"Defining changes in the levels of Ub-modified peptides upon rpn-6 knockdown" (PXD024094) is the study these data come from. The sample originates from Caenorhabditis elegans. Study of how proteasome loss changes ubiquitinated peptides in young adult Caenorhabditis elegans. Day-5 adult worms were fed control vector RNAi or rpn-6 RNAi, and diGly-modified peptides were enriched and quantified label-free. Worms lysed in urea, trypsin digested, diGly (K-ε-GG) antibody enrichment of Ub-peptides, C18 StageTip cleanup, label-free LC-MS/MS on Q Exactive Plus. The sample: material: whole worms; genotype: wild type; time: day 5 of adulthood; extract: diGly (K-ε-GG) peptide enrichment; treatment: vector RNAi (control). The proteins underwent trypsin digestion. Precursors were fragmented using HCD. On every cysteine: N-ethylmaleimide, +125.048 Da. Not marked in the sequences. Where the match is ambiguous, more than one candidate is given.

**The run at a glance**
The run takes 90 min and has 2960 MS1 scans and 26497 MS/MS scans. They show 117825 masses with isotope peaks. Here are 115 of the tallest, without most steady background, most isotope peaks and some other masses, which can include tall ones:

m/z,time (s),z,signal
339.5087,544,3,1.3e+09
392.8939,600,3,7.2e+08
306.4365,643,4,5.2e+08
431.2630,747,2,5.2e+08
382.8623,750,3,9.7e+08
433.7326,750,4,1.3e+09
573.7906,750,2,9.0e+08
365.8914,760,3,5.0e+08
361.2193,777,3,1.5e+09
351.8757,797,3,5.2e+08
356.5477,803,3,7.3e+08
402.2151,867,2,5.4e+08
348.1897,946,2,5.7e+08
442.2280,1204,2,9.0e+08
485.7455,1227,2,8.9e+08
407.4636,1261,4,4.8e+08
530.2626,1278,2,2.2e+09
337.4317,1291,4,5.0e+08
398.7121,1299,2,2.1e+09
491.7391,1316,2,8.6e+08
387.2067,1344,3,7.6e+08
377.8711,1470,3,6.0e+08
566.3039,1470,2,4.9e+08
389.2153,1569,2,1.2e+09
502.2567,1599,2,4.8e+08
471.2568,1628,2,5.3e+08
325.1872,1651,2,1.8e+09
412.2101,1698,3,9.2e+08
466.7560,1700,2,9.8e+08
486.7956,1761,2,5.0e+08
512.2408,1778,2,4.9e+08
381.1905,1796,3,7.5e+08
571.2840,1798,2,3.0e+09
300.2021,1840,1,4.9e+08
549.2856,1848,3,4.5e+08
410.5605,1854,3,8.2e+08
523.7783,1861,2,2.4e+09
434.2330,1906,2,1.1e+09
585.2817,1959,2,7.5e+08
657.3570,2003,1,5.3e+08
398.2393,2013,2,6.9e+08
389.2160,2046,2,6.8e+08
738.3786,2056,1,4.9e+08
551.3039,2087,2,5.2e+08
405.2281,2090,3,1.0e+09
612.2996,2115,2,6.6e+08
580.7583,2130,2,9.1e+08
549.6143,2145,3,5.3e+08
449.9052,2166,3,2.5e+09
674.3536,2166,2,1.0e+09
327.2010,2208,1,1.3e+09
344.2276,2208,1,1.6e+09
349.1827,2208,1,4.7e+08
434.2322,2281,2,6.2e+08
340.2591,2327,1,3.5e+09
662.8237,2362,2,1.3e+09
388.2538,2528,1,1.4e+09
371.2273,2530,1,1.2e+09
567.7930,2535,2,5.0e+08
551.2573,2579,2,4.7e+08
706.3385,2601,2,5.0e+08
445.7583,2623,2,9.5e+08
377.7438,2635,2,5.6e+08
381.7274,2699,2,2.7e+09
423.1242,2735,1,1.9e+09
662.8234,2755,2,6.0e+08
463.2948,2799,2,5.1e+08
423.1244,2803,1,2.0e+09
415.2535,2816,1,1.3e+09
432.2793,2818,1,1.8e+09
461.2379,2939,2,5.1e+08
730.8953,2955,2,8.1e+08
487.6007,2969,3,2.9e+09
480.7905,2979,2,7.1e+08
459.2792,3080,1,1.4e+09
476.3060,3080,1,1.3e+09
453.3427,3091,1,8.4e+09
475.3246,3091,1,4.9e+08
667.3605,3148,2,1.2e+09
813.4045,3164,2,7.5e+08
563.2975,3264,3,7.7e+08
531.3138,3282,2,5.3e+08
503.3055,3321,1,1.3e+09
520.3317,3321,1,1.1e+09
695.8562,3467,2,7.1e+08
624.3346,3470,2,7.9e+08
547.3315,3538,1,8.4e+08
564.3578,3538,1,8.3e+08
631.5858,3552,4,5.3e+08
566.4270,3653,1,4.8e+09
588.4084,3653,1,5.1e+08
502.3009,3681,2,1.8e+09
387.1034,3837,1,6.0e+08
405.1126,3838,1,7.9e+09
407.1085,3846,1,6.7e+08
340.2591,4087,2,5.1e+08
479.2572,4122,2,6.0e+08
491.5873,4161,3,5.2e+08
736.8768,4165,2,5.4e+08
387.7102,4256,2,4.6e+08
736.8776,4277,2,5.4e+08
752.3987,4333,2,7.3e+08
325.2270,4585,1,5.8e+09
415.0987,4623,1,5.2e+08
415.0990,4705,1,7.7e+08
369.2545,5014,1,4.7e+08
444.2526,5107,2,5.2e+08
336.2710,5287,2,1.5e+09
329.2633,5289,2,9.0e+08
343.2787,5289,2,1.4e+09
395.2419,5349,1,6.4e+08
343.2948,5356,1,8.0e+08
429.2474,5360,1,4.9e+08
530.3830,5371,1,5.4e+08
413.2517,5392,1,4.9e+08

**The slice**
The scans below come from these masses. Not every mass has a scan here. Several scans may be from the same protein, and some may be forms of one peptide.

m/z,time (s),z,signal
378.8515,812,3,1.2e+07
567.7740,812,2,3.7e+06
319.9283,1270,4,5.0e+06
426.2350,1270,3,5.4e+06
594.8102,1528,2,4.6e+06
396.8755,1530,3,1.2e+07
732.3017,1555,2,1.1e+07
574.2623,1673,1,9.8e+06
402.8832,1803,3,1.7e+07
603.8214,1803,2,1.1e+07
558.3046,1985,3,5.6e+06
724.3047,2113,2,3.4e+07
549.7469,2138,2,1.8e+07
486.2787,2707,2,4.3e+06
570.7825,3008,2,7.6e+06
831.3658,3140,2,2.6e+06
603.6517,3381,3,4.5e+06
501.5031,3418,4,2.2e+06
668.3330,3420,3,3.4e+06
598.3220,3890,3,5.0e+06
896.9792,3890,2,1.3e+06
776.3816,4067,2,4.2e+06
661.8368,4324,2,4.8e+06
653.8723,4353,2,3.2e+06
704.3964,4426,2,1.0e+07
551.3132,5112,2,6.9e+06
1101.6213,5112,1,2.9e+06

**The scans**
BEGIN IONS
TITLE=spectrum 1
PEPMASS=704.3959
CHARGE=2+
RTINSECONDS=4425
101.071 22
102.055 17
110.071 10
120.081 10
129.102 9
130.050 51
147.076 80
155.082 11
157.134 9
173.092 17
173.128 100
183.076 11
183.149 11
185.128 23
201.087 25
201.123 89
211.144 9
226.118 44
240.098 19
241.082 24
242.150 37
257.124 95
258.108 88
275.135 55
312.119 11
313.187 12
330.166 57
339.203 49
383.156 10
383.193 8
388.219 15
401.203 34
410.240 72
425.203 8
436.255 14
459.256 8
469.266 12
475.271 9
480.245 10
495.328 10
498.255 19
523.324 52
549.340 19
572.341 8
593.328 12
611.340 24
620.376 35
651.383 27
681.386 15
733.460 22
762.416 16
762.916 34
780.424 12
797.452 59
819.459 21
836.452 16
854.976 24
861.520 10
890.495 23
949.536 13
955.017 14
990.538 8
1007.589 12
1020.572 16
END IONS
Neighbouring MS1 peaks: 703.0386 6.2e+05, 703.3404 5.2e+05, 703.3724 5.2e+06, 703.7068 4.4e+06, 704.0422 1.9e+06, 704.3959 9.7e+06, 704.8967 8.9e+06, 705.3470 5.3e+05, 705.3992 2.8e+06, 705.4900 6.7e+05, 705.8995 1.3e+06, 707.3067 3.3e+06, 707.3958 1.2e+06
Call: TVEAPLPQLAIQQ (99%)
From: SHSP domain-containing protein (hsp-25, Q17849)
Explained peaks:
147.076 → y1
275.135 → y2
388.219 → y3
459.256 → y4
572.341 → y5
797.452 → y7
1007.589 → y9
201.123 → b2
330.166 → b3
401.203 → b4
498.255 → b5
611.340 → b6
836.452 → b8
949.536 → b9
1020.572 → b10
130.050 → y1-NH3
257.124 → y2-H2O
258.108 → y2-NH3
780.424 → y7-NH3
383.193 → b4-H2O
480.245 → b5-H2O
593.328 → b6-H2O
173.128 → a2
157.134 → int LA-CO
173.092 → int EA-CO
183.076 → int EA-H2O
183.149 → int PL-CO
185.128 → int LA
201.087 → int EA
211.144 → int PL
226.118 → int PQ
242.150 → int QL
313.187 → int QLA
339.203 → int LPQ
410.240 → int PQLA
436.255 → int PLPQ
523.324 → int PQLAI
549.340 → int PLPQL
620.376 → int PLPQLA
651.383 → int PQLAIQ
101.071 → immonium Q
102.055 → immonium E

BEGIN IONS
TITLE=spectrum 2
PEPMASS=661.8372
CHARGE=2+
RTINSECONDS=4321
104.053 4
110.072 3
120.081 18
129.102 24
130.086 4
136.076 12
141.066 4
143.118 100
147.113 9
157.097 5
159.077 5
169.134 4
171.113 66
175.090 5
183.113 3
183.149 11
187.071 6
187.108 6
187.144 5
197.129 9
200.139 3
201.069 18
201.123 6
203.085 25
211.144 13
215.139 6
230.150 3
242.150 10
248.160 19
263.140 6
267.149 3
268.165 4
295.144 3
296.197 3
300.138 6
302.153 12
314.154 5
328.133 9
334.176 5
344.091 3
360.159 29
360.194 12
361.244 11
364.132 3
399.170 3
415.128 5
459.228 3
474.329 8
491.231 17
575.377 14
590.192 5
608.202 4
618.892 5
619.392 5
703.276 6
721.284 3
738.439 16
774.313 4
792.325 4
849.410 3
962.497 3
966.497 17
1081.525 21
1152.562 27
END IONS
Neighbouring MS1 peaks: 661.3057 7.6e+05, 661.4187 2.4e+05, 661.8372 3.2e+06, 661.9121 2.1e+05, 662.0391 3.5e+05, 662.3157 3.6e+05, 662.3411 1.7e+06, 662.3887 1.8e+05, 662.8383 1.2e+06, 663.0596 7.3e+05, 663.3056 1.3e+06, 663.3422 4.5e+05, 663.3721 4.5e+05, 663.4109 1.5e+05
Call: GLADCYTLITK (99%)
From: Protein ced-11 (ced-11, P34641)
Explained peaks:
147.113 → y1
248.160 → y2
361.244 → y3
474.329 → y4
575.377 → y5
738.439 → y6
966.497 → y7
1081.525 → y8
1152.562 → y9
171.113 → b2
242.150 → b3
129.102 → y1-H2O
130.086 → y1-NH3
230.150 → y2-H2O
143.118 → a2
159.077 → int AD-CO
187.071 → int AD
187.144 → int TL-CO
197.129 → int TL-H2O
215.139 → int TL
344.091 → int DC
415.128 → int ADC
608.202 → int DCYT
136.076 → immonium Y

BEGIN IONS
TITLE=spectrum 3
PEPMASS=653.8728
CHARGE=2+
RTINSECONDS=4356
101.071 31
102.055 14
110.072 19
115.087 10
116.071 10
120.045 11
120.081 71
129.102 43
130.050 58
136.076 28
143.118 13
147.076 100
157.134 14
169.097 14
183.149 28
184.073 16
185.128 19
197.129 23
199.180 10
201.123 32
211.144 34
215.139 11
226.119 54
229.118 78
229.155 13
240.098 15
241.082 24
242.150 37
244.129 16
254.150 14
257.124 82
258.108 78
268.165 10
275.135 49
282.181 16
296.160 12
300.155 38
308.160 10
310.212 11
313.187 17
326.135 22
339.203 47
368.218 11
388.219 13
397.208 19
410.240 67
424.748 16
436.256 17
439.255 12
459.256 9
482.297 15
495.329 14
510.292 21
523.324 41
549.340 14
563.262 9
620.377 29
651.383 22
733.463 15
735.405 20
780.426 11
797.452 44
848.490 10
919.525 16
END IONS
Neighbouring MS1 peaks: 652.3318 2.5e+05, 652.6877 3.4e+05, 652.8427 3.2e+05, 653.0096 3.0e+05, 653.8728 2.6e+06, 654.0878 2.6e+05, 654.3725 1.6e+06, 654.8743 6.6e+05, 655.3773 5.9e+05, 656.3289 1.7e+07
Compared with scan 1, the neutral mass is about 101.05 Da lighter. Shared peaks include scan 1's y1, y2, y3, y4 and y7. Moved by the same mass: scan 1's b3 to 229.118 (b2 here), b4 to 300.155 (b3 here), b5 to 397.208 (b4 here), b6 to 510.292 (b5 here), b8 to 735.405 (b7 here).
Call: VEAPLPQLAIQQ (99%)
From: SHSP domain-containing protein (hsp-25, Q17849)
Explained peaks:
147.076 → y1
275.135 → y2
388.219 → y3
459.256 → y4
797.452 → y7
229.118 → b2
300.155 → b3
397.208 → b4
510.292 → b5
735.405 → b7
848.490 → b8
919.525 → b9
130.050 → y1-NH3
257.124 → y2-H2O
258.108 → y2-NH3
780.426 → y7-NH3
201.123 → a2
482.297 → a5
282.181 → int APL
313.187 → int QLA
339.203 → int LPQ
410.240 → int PQLA
436.256 → int PLPQ
523.324 → int PQLAI
549.340 → int PLPQL
620.377 → int PLPQLA
651.383 → int PQLAIQ
101.071 → immonium Q
102.055 → immonium E

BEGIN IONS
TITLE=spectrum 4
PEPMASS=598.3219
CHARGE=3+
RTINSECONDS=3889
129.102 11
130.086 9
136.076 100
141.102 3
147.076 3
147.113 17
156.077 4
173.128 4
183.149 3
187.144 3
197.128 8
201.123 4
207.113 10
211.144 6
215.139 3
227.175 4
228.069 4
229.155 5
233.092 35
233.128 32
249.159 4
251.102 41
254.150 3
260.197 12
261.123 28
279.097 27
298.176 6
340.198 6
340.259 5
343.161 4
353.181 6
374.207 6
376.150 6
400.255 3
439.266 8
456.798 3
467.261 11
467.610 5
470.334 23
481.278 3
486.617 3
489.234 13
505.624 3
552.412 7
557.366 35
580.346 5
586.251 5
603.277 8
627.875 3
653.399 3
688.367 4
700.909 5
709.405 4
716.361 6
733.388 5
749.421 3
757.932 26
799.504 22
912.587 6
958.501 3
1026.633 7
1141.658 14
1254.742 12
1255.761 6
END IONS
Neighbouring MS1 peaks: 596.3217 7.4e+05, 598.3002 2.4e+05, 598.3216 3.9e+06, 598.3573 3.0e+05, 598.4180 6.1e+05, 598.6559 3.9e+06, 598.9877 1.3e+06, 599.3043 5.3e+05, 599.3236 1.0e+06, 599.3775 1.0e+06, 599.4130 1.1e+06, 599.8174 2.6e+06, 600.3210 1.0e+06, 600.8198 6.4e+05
Call: YDPYLDNLK[+114.0429]SPLIK (99%)
From: SHSP domain-containing protein (hsp-25, Q17849)
Explained peaks:
147.113 → y1
260.197 → y2
187.144 → y3²⁺
470.334 → y4
557.366 → y5
799.504 → y6
400.255 → y6²⁺
912.587 → y7
456.798 → y7²⁺
1026.633 → y8
1141.658 → y9
1254.742 → y10
627.875 → y10²⁺
709.405 → y11²⁺
757.932 → y12²⁺
505.624 → y12³⁺
279.097 → b2
376.150 → b3
129.102 → y1-H2O
130.086 → y1-NH3
749.421 → y12-NH3²⁺
251.102 → a2
183.149 → int PL-CO
211.144 → int PL
227.175 → int LI
233.128 → int PY-CO
261.123 → int PY
298.176 → int SPL
343.161 → int LDN
374.207 → int PYL
489.234 → int DPYL
603.277 → int PYLDN
716.361 → int PYLDNL
136.076 → immonium Y

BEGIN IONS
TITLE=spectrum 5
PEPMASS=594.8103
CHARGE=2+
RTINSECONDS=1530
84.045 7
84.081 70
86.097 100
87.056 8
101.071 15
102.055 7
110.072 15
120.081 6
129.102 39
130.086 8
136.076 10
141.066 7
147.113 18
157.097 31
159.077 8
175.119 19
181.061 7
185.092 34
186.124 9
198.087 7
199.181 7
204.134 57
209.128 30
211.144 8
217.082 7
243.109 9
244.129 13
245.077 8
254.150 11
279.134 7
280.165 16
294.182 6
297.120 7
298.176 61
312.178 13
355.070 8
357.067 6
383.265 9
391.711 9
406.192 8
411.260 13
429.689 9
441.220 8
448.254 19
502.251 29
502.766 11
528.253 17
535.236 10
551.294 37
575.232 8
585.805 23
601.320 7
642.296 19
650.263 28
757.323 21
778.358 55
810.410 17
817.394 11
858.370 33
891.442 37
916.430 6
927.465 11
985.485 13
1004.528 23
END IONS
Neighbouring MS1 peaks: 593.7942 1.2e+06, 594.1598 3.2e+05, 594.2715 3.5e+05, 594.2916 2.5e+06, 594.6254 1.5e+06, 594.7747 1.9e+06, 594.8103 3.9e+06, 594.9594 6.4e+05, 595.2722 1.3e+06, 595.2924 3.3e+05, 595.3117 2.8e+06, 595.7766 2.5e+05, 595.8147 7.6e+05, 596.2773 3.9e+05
Call: SPLIKDESDGK (99%)
From: SHSP domain-containing protein (hsp-25, Q17849)
Explained peaks:
147.113 → y1
204.134 → y2
406.192 → y4
535.236 → y5
650.263 → y6
778.358 → y7
891.442 → y8
1004.528 → y9
502.766 → y9²⁺
551.294 → y10²⁺
185.092 → b2
298.176 → b3
411.260 → b4
985.485 → b9
129.102 → y1-H2O
130.086 → y1-NH3
186.124 → y2-H2O
280.165 → b3-H2O
157.097 → a2
383.265 → a4
585.805 → precursor-H2O²⁺
211.144 → int PL
217.082 → int ES
244.129 → int KD
245.077 → int DE
84.045 → immonium E-H2O
84.081 → immonium K-NH3
86.097 → immonium L/I
102.055 → immonium E

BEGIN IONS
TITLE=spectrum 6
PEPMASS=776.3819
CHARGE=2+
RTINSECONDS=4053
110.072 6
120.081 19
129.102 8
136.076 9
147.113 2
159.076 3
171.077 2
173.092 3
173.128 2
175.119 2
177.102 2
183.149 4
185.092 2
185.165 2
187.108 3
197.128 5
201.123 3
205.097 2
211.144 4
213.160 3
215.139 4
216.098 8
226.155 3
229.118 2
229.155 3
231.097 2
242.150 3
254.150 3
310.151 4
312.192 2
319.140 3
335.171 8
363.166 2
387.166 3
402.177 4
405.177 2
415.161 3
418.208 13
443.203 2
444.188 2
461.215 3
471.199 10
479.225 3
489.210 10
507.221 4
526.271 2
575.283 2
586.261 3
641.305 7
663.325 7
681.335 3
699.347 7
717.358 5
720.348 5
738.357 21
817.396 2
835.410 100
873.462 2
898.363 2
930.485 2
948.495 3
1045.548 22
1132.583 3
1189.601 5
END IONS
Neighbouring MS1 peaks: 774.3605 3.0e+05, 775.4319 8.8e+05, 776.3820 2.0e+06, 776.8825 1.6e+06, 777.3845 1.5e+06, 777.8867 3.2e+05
Call: TGGFGSPLPPPSFHGP (99%)
From: SHSP domain-containing protein (hsp-25, Q17849)
Explained peaks:
173.092 → y2
310.151 → y3
641.305 → y6
738.357 → y7
835.410 → y8
418.208 → y8²⁺
948.495 → y9
1045.548 → y10
1132.583 → y11
1189.601 → y12
159.076 → b2
216.098 → b3
363.166 → b4
507.221 → b6
717.358 → b8
720.348 → y7-H2O
817.396 → y8-H2O
930.485 → y9-H2O
402.177 → b5-H2O
489.210 → b6-H2O
586.261 → b7-H2O
699.347 → b8-H2O
681.335 → b14-H2O²⁺
335.171 → a4
479.225 → a6
177.102 → int GF-CO
183.149 → int PL-CO
185.092 → int SP
205.097 → int GF
211.144 → int PL
319.140 → int GGFG
663.325 → int PPPSFH
110.072 → immonium H
120.081 → immonium F

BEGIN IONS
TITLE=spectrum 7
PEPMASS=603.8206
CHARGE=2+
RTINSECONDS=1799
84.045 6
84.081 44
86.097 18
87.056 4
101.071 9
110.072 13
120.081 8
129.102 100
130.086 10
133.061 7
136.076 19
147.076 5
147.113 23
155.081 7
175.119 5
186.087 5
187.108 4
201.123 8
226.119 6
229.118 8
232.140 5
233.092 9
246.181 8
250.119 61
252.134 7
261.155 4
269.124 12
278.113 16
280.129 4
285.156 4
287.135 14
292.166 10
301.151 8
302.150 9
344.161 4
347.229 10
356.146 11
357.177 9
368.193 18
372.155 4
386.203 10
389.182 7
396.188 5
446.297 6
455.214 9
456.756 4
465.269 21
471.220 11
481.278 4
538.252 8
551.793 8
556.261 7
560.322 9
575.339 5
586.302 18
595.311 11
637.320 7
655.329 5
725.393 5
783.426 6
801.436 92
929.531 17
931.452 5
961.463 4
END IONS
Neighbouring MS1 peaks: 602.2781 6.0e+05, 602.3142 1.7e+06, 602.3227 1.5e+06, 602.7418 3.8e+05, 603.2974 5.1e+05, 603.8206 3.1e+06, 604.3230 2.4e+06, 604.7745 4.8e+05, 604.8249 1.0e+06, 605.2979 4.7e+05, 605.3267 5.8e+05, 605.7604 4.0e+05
Call: NYKPEEVTVK (99%)
From: SHSP domain-containing protein (hsp-25, Q17849)
Explained peaks:
147.113 → y1
246.181 → y2
347.229 → y3
446.297 → y4
575.339 → y5
801.436 → y7
929.531 → y8
465.269 → y8²⁺
278.113 → b2
961.463 → b8
129.102 → y1-H2O
130.086 → y1-NH3
783.426 → y7-H2O
456.756 → y8-NH3²⁺
389.182 → b3-NH3
87.056 → a1
250.119 → a2
595.311 → precursor-NH3²⁺
356.146 → int PEE
455.214 → int PEEV
556.261 → int PEEVT
655.329 → int PEEVTV
84.045 → immonium E-H2O
84.081 → immonium K-NH3
136.076 → immonium Y

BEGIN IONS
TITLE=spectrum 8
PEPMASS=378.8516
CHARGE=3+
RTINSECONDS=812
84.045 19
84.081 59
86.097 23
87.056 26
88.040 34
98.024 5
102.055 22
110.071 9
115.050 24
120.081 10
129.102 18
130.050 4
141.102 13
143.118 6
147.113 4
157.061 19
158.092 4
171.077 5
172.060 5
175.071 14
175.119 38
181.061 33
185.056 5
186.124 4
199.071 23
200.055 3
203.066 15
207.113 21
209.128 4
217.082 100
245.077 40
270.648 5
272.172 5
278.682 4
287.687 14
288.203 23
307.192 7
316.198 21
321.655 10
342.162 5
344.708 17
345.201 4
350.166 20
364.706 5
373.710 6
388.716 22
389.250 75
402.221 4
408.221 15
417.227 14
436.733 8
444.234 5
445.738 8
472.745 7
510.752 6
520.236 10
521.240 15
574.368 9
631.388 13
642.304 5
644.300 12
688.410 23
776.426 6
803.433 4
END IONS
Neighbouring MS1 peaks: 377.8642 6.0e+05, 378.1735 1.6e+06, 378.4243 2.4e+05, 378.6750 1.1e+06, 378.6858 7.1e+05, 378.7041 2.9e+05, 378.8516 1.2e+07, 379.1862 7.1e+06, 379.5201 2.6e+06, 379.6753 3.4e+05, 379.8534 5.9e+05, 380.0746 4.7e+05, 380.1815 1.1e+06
Call: DESDGK[+114.0429]TLR (99%)
From: SHSP domain-containing protein (hsp-25, Q17849)
Explained peaks:
175.119 → y1
288.203 → y2
389.250 → y3
631.388 → y4
316.198 → y4²⁺
688.410 → y5
344.708 → y5²⁺
803.433 → y6
402.221 → y6²⁺
445.738 → y7²⁺
245.077 → b2
158.092 → y1-NH3
186.124 → y3-H2O²⁺
307.192 → y4-H2O²⁺
436.733 → y7-H2O²⁺
88.040 → a1
217.082 → a2
175.071 → int SD-CO
185.056 → int SD-H2O
203.066 → int SD
84.045 → immonium E-H2O
86.097 → immonium L/I
102.055 → immonium E

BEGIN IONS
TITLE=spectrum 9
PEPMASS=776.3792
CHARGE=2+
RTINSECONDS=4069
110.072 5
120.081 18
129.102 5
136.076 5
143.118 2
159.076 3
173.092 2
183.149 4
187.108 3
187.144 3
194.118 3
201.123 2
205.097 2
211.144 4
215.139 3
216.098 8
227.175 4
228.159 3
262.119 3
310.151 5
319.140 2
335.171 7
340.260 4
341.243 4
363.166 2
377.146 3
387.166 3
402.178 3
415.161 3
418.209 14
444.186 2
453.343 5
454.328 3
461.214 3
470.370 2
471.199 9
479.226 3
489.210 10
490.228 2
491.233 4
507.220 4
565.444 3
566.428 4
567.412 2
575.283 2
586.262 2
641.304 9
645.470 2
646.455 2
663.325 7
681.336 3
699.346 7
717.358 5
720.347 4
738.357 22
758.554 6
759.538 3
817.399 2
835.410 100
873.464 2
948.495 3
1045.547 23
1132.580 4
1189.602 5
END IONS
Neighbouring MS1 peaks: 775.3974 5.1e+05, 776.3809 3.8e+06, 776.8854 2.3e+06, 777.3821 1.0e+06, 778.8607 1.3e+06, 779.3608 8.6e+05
The same precursor as scan 6 and at about the same time. The peaks in common include scan 6's y6, y7, y8, y8²⁺, y9, y10, y11 and y12.
Call: TGGFGSPLPPPSFHGP (90%)
From: SHSP domain-containing protein (hsp-25, Q17849)
Explained peaks:
173.092 → y2
310.151 → y3
641.304 → y6
738.357 → y7
835.410 → y8
418.209 → y8²⁺
948.495 → y9
1045.547 → y10
1132.580 → y11
1189.602 → y12
159.076 → b2
216.098 → b3
363.166 → b4
507.220 → b6
717.358 → b8
720.347 → y7-H2O
817.399 → y8-H2O
402.178 → b5-H2O
489.210 → b6-H2O
586.262 → b7-H2O
699.346 → b8-H2O
681.336 → b14-H2O²⁺
335.171 → a4
479.226 → a6
183.149 → int PL-CO
205.097 → int GF
211.144 → int PL
262.119 → int GGF
319.140 → int GGFG
663.325 → int PPPSFH
110.072 → immonium H
120.081 → immonium F

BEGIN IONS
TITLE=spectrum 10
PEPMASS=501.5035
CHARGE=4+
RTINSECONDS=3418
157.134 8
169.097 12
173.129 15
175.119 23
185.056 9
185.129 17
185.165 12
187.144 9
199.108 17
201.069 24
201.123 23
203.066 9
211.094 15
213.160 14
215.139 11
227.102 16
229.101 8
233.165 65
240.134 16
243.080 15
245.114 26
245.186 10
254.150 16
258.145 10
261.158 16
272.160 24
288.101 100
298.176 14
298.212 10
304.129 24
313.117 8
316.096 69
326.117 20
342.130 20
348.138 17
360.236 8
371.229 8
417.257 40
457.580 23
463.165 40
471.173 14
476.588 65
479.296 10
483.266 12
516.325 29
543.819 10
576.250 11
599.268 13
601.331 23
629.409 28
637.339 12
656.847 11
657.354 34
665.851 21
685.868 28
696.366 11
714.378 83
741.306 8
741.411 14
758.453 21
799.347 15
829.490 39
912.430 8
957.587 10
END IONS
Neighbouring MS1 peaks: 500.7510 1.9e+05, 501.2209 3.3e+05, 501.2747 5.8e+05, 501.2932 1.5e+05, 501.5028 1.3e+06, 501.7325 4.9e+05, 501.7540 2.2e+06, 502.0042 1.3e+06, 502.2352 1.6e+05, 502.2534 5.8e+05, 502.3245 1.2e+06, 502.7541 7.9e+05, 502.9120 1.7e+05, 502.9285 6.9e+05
Call: SCFLPEDEKAELVK[+114.0429]R (99%)
From: adenosine deaminase (adah-1, H2KYI5)
Explained peaks:
175.119 → y1
417.257 → y2
516.325 → y3
629.409 → y4
758.453 → y5
829.490 → y6
957.587 → y7
479.296 → y7²⁺
543.819 → y8²⁺
601.331 → y9²⁺
665.851 → y10²⁺
714.378 → y11²⁺
476.588 → y11³⁺
316.096 → b2
463.165 → b3
576.250 → b4
656.847 → y10-H2O²⁺
288.101 → a2
185.165 → int LV-CO
199.108 → int PE-CO
213.160 → int LV
227.102 → int PE
233.165 → int FL-CO
240.134 → int EK-H2O
258.145 → int EK
261.158 → int FL
342.130 → int PED
471.173 → int PEDE
599.268 → int PEDEK

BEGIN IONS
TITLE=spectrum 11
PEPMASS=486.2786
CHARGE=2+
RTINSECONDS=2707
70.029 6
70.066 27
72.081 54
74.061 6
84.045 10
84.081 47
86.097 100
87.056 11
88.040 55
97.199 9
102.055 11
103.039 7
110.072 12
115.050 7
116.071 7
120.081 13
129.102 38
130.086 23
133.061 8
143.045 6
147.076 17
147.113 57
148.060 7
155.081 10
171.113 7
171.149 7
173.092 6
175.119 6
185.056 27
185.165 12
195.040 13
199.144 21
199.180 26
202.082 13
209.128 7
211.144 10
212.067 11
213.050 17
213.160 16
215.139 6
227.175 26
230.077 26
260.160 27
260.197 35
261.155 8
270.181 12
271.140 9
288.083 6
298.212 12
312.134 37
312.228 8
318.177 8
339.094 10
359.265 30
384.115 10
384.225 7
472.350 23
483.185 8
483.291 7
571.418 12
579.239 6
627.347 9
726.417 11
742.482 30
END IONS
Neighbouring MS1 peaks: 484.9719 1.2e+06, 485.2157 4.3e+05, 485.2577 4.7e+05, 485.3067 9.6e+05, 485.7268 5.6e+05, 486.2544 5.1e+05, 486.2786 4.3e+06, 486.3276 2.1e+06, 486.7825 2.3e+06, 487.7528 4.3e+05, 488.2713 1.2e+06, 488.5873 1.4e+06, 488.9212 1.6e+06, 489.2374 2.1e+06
Call: DNGNVIVIK (99%)
From: Ig-like domain-containing protein (zig-12, Q21465)
Explained peaks:
147.113 → y1
260.197 → y2
359.265 → y3
472.350 → y4
571.418 → y5
742.482 → y7
230.077 → b2
129.102 → y1-H2O
130.086 → y1-NH3
212.067 → b2-H2O
213.050 → b2-NH3
384.115 → b4-NH3
483.185 → b5-NH3
88.040 → a1
202.082 → a2
185.165 → int VI-CO
213.160 → int VI
271.140 → int GNV
312.228 → int VIV
384.225 → int GNVI
72.081 → immonium V
84.081 → immonium K-NH3
86.097 → immonium L/I
87.056 → immonium N

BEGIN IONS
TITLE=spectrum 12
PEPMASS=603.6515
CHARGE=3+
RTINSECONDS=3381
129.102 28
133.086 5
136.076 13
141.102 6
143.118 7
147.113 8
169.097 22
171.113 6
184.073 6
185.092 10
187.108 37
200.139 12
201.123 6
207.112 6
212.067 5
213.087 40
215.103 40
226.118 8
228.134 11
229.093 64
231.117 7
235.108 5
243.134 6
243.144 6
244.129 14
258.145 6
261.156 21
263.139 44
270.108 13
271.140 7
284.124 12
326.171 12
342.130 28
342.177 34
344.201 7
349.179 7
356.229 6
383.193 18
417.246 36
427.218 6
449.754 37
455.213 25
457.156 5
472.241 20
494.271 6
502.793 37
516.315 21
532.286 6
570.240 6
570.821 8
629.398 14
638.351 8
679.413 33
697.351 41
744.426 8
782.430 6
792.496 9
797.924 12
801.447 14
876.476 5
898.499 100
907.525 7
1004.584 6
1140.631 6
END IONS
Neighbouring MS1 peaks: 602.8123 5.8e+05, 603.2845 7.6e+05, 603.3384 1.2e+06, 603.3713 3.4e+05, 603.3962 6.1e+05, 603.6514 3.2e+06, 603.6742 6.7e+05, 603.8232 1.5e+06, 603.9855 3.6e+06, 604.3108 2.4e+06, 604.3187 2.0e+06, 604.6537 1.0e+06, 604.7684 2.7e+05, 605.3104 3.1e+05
Call: VDPDELK[+114.0429]PGDLVGVNK (99%)
From: 26S protease regulatory subunit 6A (rpt-5, O76371)
Explained peaks:
147.113 → y1
261.156 → y2
417.246 → y4
516.315 → y5
629.398 → y6
744.426 → y7
801.447 → y8
898.499 → y9
449.754 → y9²⁺
1140.631 → y10
570.821 → y10²⁺
797.924 → y14²⁺
532.286 → y14³⁺
215.103 → b2
129.102 → y1-H2O
243.144 → y2-H2O
244.129 → y2-NH3
187.108 → a2
270.108 → int PGD
271.140 → int GVN
342.130 → int PDE
383.193 → int PGDL
455.213 → int PDEL
457.156 → int DPDE
697.351 → int PDELK[+114.0429]

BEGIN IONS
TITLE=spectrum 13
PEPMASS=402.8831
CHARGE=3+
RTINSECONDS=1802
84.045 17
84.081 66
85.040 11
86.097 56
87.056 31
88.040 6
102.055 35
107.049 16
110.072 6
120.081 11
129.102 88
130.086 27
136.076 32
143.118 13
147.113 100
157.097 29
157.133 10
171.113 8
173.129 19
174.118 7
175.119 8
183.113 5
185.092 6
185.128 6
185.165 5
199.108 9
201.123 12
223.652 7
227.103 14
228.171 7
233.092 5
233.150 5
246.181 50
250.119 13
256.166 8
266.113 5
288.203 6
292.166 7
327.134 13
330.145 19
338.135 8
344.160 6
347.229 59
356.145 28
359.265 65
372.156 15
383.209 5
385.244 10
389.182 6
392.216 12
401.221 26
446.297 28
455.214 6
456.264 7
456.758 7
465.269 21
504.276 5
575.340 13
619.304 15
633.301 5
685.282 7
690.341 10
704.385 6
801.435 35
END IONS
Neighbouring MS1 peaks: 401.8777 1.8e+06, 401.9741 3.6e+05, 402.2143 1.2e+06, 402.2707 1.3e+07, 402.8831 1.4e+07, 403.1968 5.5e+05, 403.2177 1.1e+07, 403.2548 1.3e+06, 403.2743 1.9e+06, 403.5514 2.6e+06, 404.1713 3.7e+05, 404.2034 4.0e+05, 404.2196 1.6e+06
Same neutral mass as scan 7, at another charge and at about the same time. The peaks in common include scan 7's y1, y2, y3, y4, y5, y7 and y8²⁺.
Call: NYKPEEVTVK (99%)
From: SHSP domain-containing protein (hsp-25, Q17849)
Explained peaks:
147.113 → y1
246.181 → y2
347.229 → y3
174.118 → y3²⁺
446.297 → y4
223.652 → y4²⁺
575.340 → y5
704.385 → y6
801.435 → y7
401.221 → y7²⁺
465.269 → y8²⁺
129.102 → y1-H2O
130.086 → y1-NH3
228.171 → y2-H2O
392.216 → y7-H2O²⁺
456.264 → y8-H2O²⁺
456.758 → y8-NH3²⁺
389.182 → b3-NH3
87.056 → a1
250.119 → a2
173.129 → int VT-CO
183.113 → int VT-H2O
199.108 → int PE-CO
201.123 → int VT
227.103 → int PE
292.166 → int YK
338.135 → int PEE-H2O
356.145 → int PEE
455.214 → int PEEV
84.045 → immonium E-H2O
84.081 → immonium K-NH3
102.055 → immonium E
136.076 → immonium Y

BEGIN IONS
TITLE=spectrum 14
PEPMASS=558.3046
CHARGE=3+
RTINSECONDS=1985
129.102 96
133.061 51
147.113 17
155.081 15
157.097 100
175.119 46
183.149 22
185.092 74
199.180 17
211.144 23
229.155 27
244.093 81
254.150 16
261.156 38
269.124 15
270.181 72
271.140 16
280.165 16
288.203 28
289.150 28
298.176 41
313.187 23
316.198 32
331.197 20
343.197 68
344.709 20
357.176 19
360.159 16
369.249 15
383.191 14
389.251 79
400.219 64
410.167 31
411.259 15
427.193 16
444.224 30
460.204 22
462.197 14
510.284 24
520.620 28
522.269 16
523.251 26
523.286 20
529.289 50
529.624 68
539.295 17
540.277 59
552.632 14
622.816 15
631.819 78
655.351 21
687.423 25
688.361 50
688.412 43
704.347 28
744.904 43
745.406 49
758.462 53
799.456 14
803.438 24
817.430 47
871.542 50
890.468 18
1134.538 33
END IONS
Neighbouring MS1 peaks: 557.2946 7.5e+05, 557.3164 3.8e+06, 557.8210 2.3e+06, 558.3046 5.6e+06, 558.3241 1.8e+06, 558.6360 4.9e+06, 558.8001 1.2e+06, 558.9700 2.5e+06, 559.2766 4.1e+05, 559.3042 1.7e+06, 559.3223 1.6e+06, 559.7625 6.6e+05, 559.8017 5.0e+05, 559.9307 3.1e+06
Compared with scan 8, the neutral mass is about 538.36 Da heavier. Recurring here: that scan's y1, y2, y3, y4²⁺, y5, y5²⁺ and y6.
Call: SPLIKDESDGK[+114.0429]TLR (90%)
From: SHSP domain-containing protein (hsp-25, Q17849)
Explained peaks:
175.119 → y1
288.203 → y2
389.251 → y3
316.198 → y4²⁺
688.412 → y5
344.709 → y5²⁺
803.438 → y6
890.468 → y7
1134.538 → y9
631.819 → y10²⁺
688.361 → y11²⁺
744.904 → y12²⁺
529.289 → y13³⁺
185.092 → b2
298.176 → b3
411.259 → b4
270.181 → b5²⁺
622.816 → y10-H2O²⁺
280.165 → b3-H2O
157.097 → a2
460.204 → int KDES
529.624 → y13³⁺ iso1
745.406 → y12²⁺ iso1

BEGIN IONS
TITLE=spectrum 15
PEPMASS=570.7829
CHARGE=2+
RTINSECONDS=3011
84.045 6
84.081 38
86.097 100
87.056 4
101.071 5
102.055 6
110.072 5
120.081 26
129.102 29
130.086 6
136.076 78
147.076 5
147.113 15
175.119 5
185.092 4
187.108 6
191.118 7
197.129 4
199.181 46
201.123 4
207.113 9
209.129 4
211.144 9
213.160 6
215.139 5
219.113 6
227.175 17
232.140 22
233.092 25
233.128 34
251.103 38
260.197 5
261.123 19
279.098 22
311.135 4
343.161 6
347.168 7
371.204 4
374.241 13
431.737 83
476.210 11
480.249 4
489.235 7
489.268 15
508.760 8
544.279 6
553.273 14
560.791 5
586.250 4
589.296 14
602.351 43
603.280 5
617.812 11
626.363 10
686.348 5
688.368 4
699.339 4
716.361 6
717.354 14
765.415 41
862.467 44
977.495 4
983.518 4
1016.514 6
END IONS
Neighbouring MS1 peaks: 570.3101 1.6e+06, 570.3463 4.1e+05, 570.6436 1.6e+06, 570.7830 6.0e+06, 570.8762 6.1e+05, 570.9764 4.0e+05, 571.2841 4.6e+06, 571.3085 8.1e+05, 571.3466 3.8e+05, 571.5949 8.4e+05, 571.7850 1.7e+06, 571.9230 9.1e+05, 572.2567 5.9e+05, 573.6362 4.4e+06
Against scan 4, this peptide measures about 652.39 Da lighter. Recurring here: scan 4's b2, y1 and y2. Moved by the same mass, divided by the ion's charge: that scan's y8 to 374.241 (y3 here), y9 to 489.268 (y4 here), y10 to 602.351 (y5 here), y12²⁺ to 431.737 (y7²⁺ here).
Call: YDPYLDNLK (99%)
From: SHSP domain-containing protein (hsp-25, Q17849)
Explained peaks:
147.113 → y1
260.197 → y2
374.241 → y3
489.268 → y4
602.351 → y5
765.415 → y6
862.467 → y7
431.737 → y7²⁺
977.495 → y8
279.098 → b2
129.102 → y1-H2O
130.086 → y1-NH3
480.249 → y8-H2O²⁺
251.103 → a2
233.128 → int PY-CO
261.123 → int PY
343.161 → int LDN
489.235 → int DPYL
603.280 → int PYLDN
716.361 → int PYLDNL
84.081 → immonium K-NH3
86.097 → immonium L/I
87.056 → immonium N
136.076 → immonium Y

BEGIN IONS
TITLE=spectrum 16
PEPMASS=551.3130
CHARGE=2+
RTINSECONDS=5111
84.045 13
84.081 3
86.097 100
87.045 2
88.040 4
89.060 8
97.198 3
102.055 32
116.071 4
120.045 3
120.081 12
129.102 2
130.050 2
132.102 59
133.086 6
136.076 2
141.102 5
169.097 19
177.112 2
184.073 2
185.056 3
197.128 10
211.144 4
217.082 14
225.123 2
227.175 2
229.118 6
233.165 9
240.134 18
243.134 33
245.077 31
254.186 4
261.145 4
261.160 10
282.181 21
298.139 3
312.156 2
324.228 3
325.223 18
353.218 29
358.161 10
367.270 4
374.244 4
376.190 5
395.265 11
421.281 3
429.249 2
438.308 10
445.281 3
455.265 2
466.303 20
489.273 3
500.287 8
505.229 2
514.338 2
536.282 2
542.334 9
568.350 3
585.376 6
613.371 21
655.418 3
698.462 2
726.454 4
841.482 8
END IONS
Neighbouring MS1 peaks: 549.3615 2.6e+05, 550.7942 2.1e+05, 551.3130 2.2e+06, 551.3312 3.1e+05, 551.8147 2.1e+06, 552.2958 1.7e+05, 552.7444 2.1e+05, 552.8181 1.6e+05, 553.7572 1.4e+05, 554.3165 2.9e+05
Call: APAIIFIDEL (99%)
From: 26S protease regulatory subunit 6A (rpt-5, O76371)
Explained peaks:
132.102 → y1
261.145 → y2
169.097 → b2
240.134 → b3
353.218 → b4
466.303 → b5
613.371 → b6
726.454 → b7
841.482 → b8
243.134 → y2-H2O
358.161 → y3-H2O
141.102 → a2
325.223 → a4
438.308 → a5
585.376 → a6
698.462 → a7
217.082 → int DE-CO
227.175 → int II
229.118 → int ID
233.165 → int IF-CO
245.077 → int DE
261.160 → int IF
282.181 → int PAI
374.244 → int IIF
376.190 → int FID
395.265 → int PAII
445.281 → int AIIF
489.273 → int IFID
505.229 → int FIDE
542.334 → int PAIIF
655.418 → int PAIIFI
84.045 → immonium E-H2O
86.097 → immonium L/I
88.040 → immonium D
102.055 → immonium E
120.081 → immonium F

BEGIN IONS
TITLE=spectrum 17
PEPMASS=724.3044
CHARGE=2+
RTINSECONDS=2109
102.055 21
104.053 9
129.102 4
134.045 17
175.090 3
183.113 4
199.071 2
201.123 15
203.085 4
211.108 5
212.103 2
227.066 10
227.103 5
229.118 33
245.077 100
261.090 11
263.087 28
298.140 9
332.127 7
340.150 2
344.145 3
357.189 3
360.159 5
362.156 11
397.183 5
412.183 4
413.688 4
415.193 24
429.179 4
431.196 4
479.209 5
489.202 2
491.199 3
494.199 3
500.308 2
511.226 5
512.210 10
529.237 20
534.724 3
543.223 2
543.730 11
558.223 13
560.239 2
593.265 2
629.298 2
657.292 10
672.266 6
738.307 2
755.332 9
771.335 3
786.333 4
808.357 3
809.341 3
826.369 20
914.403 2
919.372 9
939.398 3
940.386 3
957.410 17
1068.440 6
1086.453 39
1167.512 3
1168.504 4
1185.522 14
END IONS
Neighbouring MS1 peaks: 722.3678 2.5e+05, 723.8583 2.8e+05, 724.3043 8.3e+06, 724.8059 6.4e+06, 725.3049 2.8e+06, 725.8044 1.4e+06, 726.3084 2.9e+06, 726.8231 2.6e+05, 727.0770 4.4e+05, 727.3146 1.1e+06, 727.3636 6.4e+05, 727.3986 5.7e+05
Call: DGK[+114.0429]NPEAMEVED (99%)
From: 26S protease regulatory subunit 6A (rpt-5, O76371)
Explained peaks:
134.045 → y1
263.087 → y2
362.156 → y3
491.199 → y4
919.372 → y8
415.193 → b3
529.237 → b4
755.332 → b6
826.369 → b7
413.688 → b7²⁺
957.410 → b8
479.209 → b8²⁺
1086.453 → b9
543.730 → b9²⁺
1185.522 → b10
593.265 → b10²⁺
245.077 → y2-H2O
344.145 → y3-H2O
397.183 → b3-H2O
511.226 → b4-H2O
512.210 → b4-NH3
738.307 → b6-NH3
808.357 → b7-H2O
809.341 → b7-NH3
939.398 → b8-H2O
940.386 → b8-NH3
1068.440 → b9-H2O
534.724 → b9-H2O²⁺
1167.512 → b10-H2O
1168.504 → b10-NH3
175.090 → int AM-CO
201.123 → int EV-CO
203.085 → int AM
211.108 → int EV-H2O
212.103 → int NP
227.103 → int PE
229.118 → int EV
261.090 → int ME
298.140 → int PEA
332.127 → int EAM
357.189 → int K[+114.0429]N
360.159 → int MEV
412.183 → int NPEA
429.179 → int PEAM
431.196 → int AMEV
489.202 → int MEVE
558.223 → int PEAME
657.292 → int PEAMEV
102.055 → immonium E
104.053 → immonium M

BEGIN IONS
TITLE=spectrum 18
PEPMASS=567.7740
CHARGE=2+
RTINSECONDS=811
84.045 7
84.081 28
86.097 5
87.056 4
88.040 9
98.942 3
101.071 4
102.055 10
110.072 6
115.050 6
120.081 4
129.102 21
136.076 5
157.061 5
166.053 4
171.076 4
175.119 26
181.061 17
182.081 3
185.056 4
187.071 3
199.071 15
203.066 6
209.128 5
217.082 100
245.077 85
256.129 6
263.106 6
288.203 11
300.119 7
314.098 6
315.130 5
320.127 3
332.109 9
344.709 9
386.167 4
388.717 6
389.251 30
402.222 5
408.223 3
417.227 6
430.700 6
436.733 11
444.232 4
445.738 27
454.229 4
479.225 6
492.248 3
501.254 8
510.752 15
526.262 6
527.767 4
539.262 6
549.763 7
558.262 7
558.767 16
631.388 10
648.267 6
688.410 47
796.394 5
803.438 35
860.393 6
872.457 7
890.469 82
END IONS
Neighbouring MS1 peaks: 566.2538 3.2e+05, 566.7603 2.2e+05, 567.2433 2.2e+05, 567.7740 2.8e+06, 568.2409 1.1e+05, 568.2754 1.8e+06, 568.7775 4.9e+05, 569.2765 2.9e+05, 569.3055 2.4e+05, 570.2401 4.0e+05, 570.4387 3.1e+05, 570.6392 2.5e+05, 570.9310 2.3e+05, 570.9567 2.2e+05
The same neutral mass as scan 8, at another charge and at about the same time. Shared peaks include scan 8's y2, y3, y4, y5, y5²⁺, y6, y6²⁺ and y7²⁺.
Call: DESDGK[+114.0429]TLR (99%)
From: SHSP domain-containing protein (hsp-25, Q17849)
Explained peaks:
175.119 → y1
288.203 → y2
389.251 → y3
631.388 → y4
688.410 → y5
344.709 → y5²⁺
803.438 → y6
402.222 → y6²⁺
890.469 → y7
445.738 → y7²⁺
245.077 → b2
332.109 → b3
872.457 → y7-H2O
436.733 → y7-H2O²⁺
501.254 → y8-H2O²⁺
314.098 → b3-H2O
88.040 → a1
217.082 → a2
558.767 → precursor-H2O²⁺
185.056 → int SD-H2O
203.066 → int SD
84.045 → immonium E-H2O
86.097 → immonium L/I
102.055 → immonium E

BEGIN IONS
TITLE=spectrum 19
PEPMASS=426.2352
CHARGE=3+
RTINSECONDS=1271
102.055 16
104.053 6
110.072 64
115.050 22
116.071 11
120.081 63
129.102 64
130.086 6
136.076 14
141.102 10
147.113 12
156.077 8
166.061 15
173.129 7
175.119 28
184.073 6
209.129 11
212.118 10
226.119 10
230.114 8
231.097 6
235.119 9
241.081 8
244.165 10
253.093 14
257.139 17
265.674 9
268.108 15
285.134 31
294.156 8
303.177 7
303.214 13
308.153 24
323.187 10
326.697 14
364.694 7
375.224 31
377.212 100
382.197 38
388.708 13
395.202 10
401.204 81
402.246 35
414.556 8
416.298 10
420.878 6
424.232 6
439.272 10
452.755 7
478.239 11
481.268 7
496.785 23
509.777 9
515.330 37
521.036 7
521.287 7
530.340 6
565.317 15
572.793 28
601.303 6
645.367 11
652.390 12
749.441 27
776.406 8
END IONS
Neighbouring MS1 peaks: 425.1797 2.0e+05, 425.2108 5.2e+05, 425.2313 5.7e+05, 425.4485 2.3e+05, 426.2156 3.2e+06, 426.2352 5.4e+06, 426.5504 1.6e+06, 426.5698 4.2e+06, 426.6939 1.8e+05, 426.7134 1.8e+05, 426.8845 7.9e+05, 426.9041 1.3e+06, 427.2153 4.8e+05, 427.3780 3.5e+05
Call: FHDKPHIVQR (99%)
From: Ig-like domain-containing protein (zig-12, Q21465)
Explained peaks:
175.119 → y1
303.177 → y2
402.246 → y3
515.330 → y4
652.390 → y5
326.697 → y5²⁺
749.441 → y6
375.224 → y6²⁺
439.272 → y7²⁺
496.785 → y8²⁺
565.317 → y9²⁺
377.212 → y9³⁺
285.134 → b2
257.139 → a2
478.239 → int HDKP
110.072 → immonium H
120.081 → immonium F

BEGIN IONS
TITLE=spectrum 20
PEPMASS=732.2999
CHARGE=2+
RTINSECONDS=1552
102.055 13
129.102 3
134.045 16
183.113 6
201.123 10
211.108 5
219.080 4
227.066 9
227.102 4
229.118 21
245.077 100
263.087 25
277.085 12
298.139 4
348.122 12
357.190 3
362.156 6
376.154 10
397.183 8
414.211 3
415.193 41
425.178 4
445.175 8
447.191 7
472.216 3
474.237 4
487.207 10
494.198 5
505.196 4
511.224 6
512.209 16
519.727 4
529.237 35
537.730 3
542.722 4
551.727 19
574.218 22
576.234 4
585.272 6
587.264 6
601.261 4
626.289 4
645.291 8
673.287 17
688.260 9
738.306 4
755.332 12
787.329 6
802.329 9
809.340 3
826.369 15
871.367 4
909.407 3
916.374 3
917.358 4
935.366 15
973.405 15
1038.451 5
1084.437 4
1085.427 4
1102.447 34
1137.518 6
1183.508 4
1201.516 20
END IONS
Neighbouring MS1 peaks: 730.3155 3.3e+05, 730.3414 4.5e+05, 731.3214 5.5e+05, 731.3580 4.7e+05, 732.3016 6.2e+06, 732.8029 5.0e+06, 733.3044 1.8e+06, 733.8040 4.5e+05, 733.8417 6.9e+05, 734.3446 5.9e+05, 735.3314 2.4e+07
Relative to scan 17, the neutral mass is about 15.99 Da heavier. The peaks in common include that scan's b3, b4, b6, b7, y1, y2 and y3. Shifted by that mass, divided by the ion's charge: scan 17's b8 to 973.405, b8²⁺ to 487.207, b9 to 1102.447, b9²⁺ to 551.727, b10 to 1201.516.
Call: DGK[+114.0429]NPEAM[+15.9949]EVED (99%)
From: 26S protease regulatory subunit 6A (rpt-5, O76371)
Explained peaks:
134.045 → y1
263.087 → y2
362.156 → y3
935.366 → y8
415.193 → b3
529.237 → b4
626.289 → b5
755.332 → b6
826.369 → b7
973.405 → b8
487.207 → b8²⁺
1102.447 → b9
551.727 → b9²⁺
1201.516 → b10
601.261 → b10²⁺
245.077 → y2-H2O
871.367 → y8-CH4SO
917.358 → y8-H2O
397.183 → b3-H2O
511.224 → b4-H2O
512.209 → b4-NH3
738.306 → b6-NH3
809.340 → b7-NH3
909.407 → b8-CH4SO
1038.451 → b9-CH4SO
1084.437 → b9-H2O
1085.427 → b9-NH3
542.722 → b9-H2O²⁺
1137.518 → b10-CH4SO
1183.508 → b10-H2O
201.123 → int EV-CO
211.108 → int EV-H2O
219.080 → int AM[+15.9949]
227.102 → int PE
229.118 → int EV
277.085 → int M[+15.9949]E
298.139 → int PEA
348.122 → int EAM[+15.9949]
357.190 → int K[+114.0429]N
376.154 → int M[+15.9949]EV
414.211 → int GK[+114.0429]N
445.175 → int PEAM[+15.9949]
447.191 → int AM[+15.9949]EV
505.196 → int M[+15.9949]EVE
574.218 → int PEAM[+15.9949]E
673.287 → int PEAM[+15.9949]EV
102.055 → immonium E

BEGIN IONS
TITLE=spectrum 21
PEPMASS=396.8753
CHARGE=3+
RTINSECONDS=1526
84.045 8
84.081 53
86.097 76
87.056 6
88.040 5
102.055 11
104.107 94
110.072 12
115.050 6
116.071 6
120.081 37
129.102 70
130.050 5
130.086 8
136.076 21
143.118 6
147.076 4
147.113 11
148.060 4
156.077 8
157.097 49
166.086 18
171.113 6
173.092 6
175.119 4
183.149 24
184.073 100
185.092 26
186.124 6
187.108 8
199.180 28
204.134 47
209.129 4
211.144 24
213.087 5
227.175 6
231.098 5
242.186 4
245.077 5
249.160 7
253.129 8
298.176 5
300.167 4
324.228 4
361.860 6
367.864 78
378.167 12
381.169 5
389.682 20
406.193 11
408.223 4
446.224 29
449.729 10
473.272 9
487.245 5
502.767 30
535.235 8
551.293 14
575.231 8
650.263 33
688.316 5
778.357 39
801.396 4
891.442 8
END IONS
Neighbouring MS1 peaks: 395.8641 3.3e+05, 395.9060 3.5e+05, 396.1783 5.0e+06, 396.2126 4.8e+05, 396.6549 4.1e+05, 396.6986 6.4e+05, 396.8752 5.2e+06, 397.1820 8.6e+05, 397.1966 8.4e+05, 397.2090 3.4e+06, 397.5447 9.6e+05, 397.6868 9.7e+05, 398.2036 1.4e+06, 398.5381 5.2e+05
Same neutral mass as scan 5, at another charge and at about the same time. Shared peaks include that scan's y2, y4, y5, y6, y7, y8, y9²⁺ and y10²⁺.
Call: SPLIKDESDGK (99%)
From: SHSP domain-containing protein (hsp-25, Q17849)
Explained peaks:
147.113 → y1
204.134 → y2
406.193 → y4
535.235 → y5
650.263 → y6
778.357 → y7
389.682 → y7²⁺
891.442 → y8
446.224 → y8²⁺
502.767 → y9²⁺
551.293 → y10²⁺
367.864 → y10³⁺
185.092 → b2
298.176 → b3
129.102 → y1-H2O
130.086 → y1-NH3
186.124 → y2-H2O
187.108 → y2-NH3
381.169 → y7-NH3²⁺
157.097 → a2
324.228 → int PLI
84.045 → immonium E-H2O
84.081 → immonium K-NH3
86.097 → immonium L/I
88.040 → immonium D
102.055 → immonium E

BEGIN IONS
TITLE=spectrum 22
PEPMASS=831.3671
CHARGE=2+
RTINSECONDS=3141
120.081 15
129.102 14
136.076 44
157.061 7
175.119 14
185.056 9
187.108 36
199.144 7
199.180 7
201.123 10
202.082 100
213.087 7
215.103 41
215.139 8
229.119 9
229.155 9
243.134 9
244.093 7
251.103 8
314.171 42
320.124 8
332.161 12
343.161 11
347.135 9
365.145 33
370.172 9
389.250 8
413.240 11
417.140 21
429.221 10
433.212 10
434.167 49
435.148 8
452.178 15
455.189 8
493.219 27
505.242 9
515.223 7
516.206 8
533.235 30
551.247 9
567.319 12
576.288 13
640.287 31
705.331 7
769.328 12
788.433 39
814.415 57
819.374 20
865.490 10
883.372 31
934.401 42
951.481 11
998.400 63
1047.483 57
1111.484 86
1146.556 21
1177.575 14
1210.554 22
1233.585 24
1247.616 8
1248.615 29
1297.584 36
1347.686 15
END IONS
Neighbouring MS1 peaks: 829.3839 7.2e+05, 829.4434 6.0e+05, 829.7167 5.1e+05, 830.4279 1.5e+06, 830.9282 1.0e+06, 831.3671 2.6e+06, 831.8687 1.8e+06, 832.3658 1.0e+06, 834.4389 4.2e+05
Call: SNYSVIDNEFGNM[+15.9949]R (99%)
From: SHSP domain-containing protein (hsp-25, Q17849)
Explained peaks:
175.119 → y1
493.219 → y4
640.287 → y5
769.328 → y6
883.372 → y7
998.400 → y8
1111.484 → y9
1210.554 → y10
1297.584 → y11
202.082 → b2
365.145 → b3
452.178 → b4
551.247 → b5
429.221 → y4-CH4SO
576.288 → y5-CH4SO
705.331 → y6-CH4SO
819.374 → y7-CH4SO
934.401 → y8-CH4SO
1047.483 → y9-CH4SO
1146.556 → y10-CH4SO
1233.585 → y11-CH4SO
185.056 → b2-NH3
347.135 → b3-H2O
434.167 → b4-H2O
435.148 → b4-NH3
533.235 → b5-H2O
187.108 → int SV
201.123 → int ID-CO
229.119 → int ID
244.093 → int NE
251.103 → int YS
343.161 → int IDN
120.081 → immonium F
136.076 → immonium Y

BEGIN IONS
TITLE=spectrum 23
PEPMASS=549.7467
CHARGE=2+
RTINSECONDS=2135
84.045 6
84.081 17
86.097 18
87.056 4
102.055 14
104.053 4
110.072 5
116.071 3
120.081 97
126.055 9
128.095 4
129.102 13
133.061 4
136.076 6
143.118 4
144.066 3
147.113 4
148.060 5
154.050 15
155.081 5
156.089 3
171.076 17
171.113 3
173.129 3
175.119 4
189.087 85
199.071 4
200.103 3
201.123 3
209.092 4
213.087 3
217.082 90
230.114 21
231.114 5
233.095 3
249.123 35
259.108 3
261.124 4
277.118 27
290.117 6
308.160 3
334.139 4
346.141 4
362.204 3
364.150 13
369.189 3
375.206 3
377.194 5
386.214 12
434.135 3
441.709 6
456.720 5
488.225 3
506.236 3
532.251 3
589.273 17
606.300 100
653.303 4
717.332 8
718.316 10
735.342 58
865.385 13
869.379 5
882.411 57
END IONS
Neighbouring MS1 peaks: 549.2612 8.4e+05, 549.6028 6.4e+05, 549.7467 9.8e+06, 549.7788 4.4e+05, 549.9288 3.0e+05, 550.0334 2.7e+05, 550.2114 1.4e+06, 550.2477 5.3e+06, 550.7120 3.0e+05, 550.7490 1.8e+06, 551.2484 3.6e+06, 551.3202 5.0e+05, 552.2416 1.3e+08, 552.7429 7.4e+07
Call: SEFEGYRPN (99%)
From: SHSP domain-containing protein (hsp-25, Q17849)
Explained peaks:
133.061 → y1
230.114 → y2
386.214 → y3
606.300 → y5
735.342 → y6
882.411 → y7
441.709 → y7²⁺
217.082 → b2
364.150 → b3
869.379 → b7
213.087 → y2-NH3
369.189 → y3-NH3
532.251 → y4-NH3
589.273 → y5-NH3
717.332 → y6-H2O
718.316 → y6-NH3
865.385 → y7-NH3
199.071 → b2-H2O
346.141 → b3-H2O
189.087 → a2
249.123 → int EF-CO
259.108 → int EF-H2O
277.118 → int EF
334.139 → int FEG
377.194 → int GYR
506.236 → int EGYR
84.045 → immonium E-H2O
87.056 → immonium N
102.055 → immonium E
120.081 → immonium F
136.076 → immonium Y

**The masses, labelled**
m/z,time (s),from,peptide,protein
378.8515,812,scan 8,DESDGK[+114.0429]TLR,hsp-25
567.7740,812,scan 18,DESDGK[+114.0429]TLR,hsp-25
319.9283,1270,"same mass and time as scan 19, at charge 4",FHDKPHIVQR,zig-12
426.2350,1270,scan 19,FHDKPHIVQR,zig-12
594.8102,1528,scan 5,SPLIKDESDGK,hsp-25
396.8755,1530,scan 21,SPLIKDESDGK,hsp-25
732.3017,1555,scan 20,DGK[+114.0429]NPEAM[+15.9949]EVED,rpt-5
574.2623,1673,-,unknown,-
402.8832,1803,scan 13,NYKPEEVTVK,hsp-25
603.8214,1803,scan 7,NYKPEEVTVK,hsp-25
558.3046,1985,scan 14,SPLIKDESDGK[+114.0429]TLR,hsp-25
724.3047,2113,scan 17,DGK[+114.0429]NPEAMEVED,rpt-5
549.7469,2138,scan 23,SEFEGYRPN,hsp-25
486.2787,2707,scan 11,DNGNVIVIK,zig-12
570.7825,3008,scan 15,YDPYLDNLK,hsp-25
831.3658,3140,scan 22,SNYSVIDNEFGNM[+15.9949]R,hsp-25
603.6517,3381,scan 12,VDPDELK[+114.0429]PGDLVGVNK,rpt-5
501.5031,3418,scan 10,SCFLPEDEKAELVK[+114.0429]R,adah-1
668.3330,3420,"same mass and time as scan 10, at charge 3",SCFLPEDEKAELVK[+114.0429]R,adah-1
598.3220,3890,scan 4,YDPYLDNLK[+114.0429]SPLIK,hsp-25
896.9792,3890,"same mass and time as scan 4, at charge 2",YDPYLDNLK[+114.0429]SPLIK,hsp-25
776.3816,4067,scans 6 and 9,TGGFGSPLPPPSFHGP,hsp-25
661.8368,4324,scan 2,GLADCYTLITK,ced-11
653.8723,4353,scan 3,VEAPLPQLAIQQ,hsp-25
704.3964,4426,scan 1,TVEAPLPQLAIQQ,hsp-25
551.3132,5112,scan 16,APAIIFIDEL,rpt-5
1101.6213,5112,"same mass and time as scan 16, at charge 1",APAIIFIDEL,rpt-5

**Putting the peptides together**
- Scans 1, 3, 4, 5, 6, 7, 8, 9, 13, 14, 15, 18, 21, 22 and 23: 11 peptides of SHSP domain-containing protein (hsp-25, Q17849). These scans cover residues 25-38, 57-65, 93-108, 118-140, 147-156 and 207-219 of its 219 residues.
- Scans 11 and 19: 2 peptides of Ig-like domain-containing protein (zig-12, Q21465). These scans cover residues 102-120 of its 197 residues.
- Scans 12, 16, 17 and 20: 3 peptides of 26S protease regulatory subunit 6A (rpt-5, O76371). These scans cover residues 9-20, 131-146 and 270-279 of its 430 residues.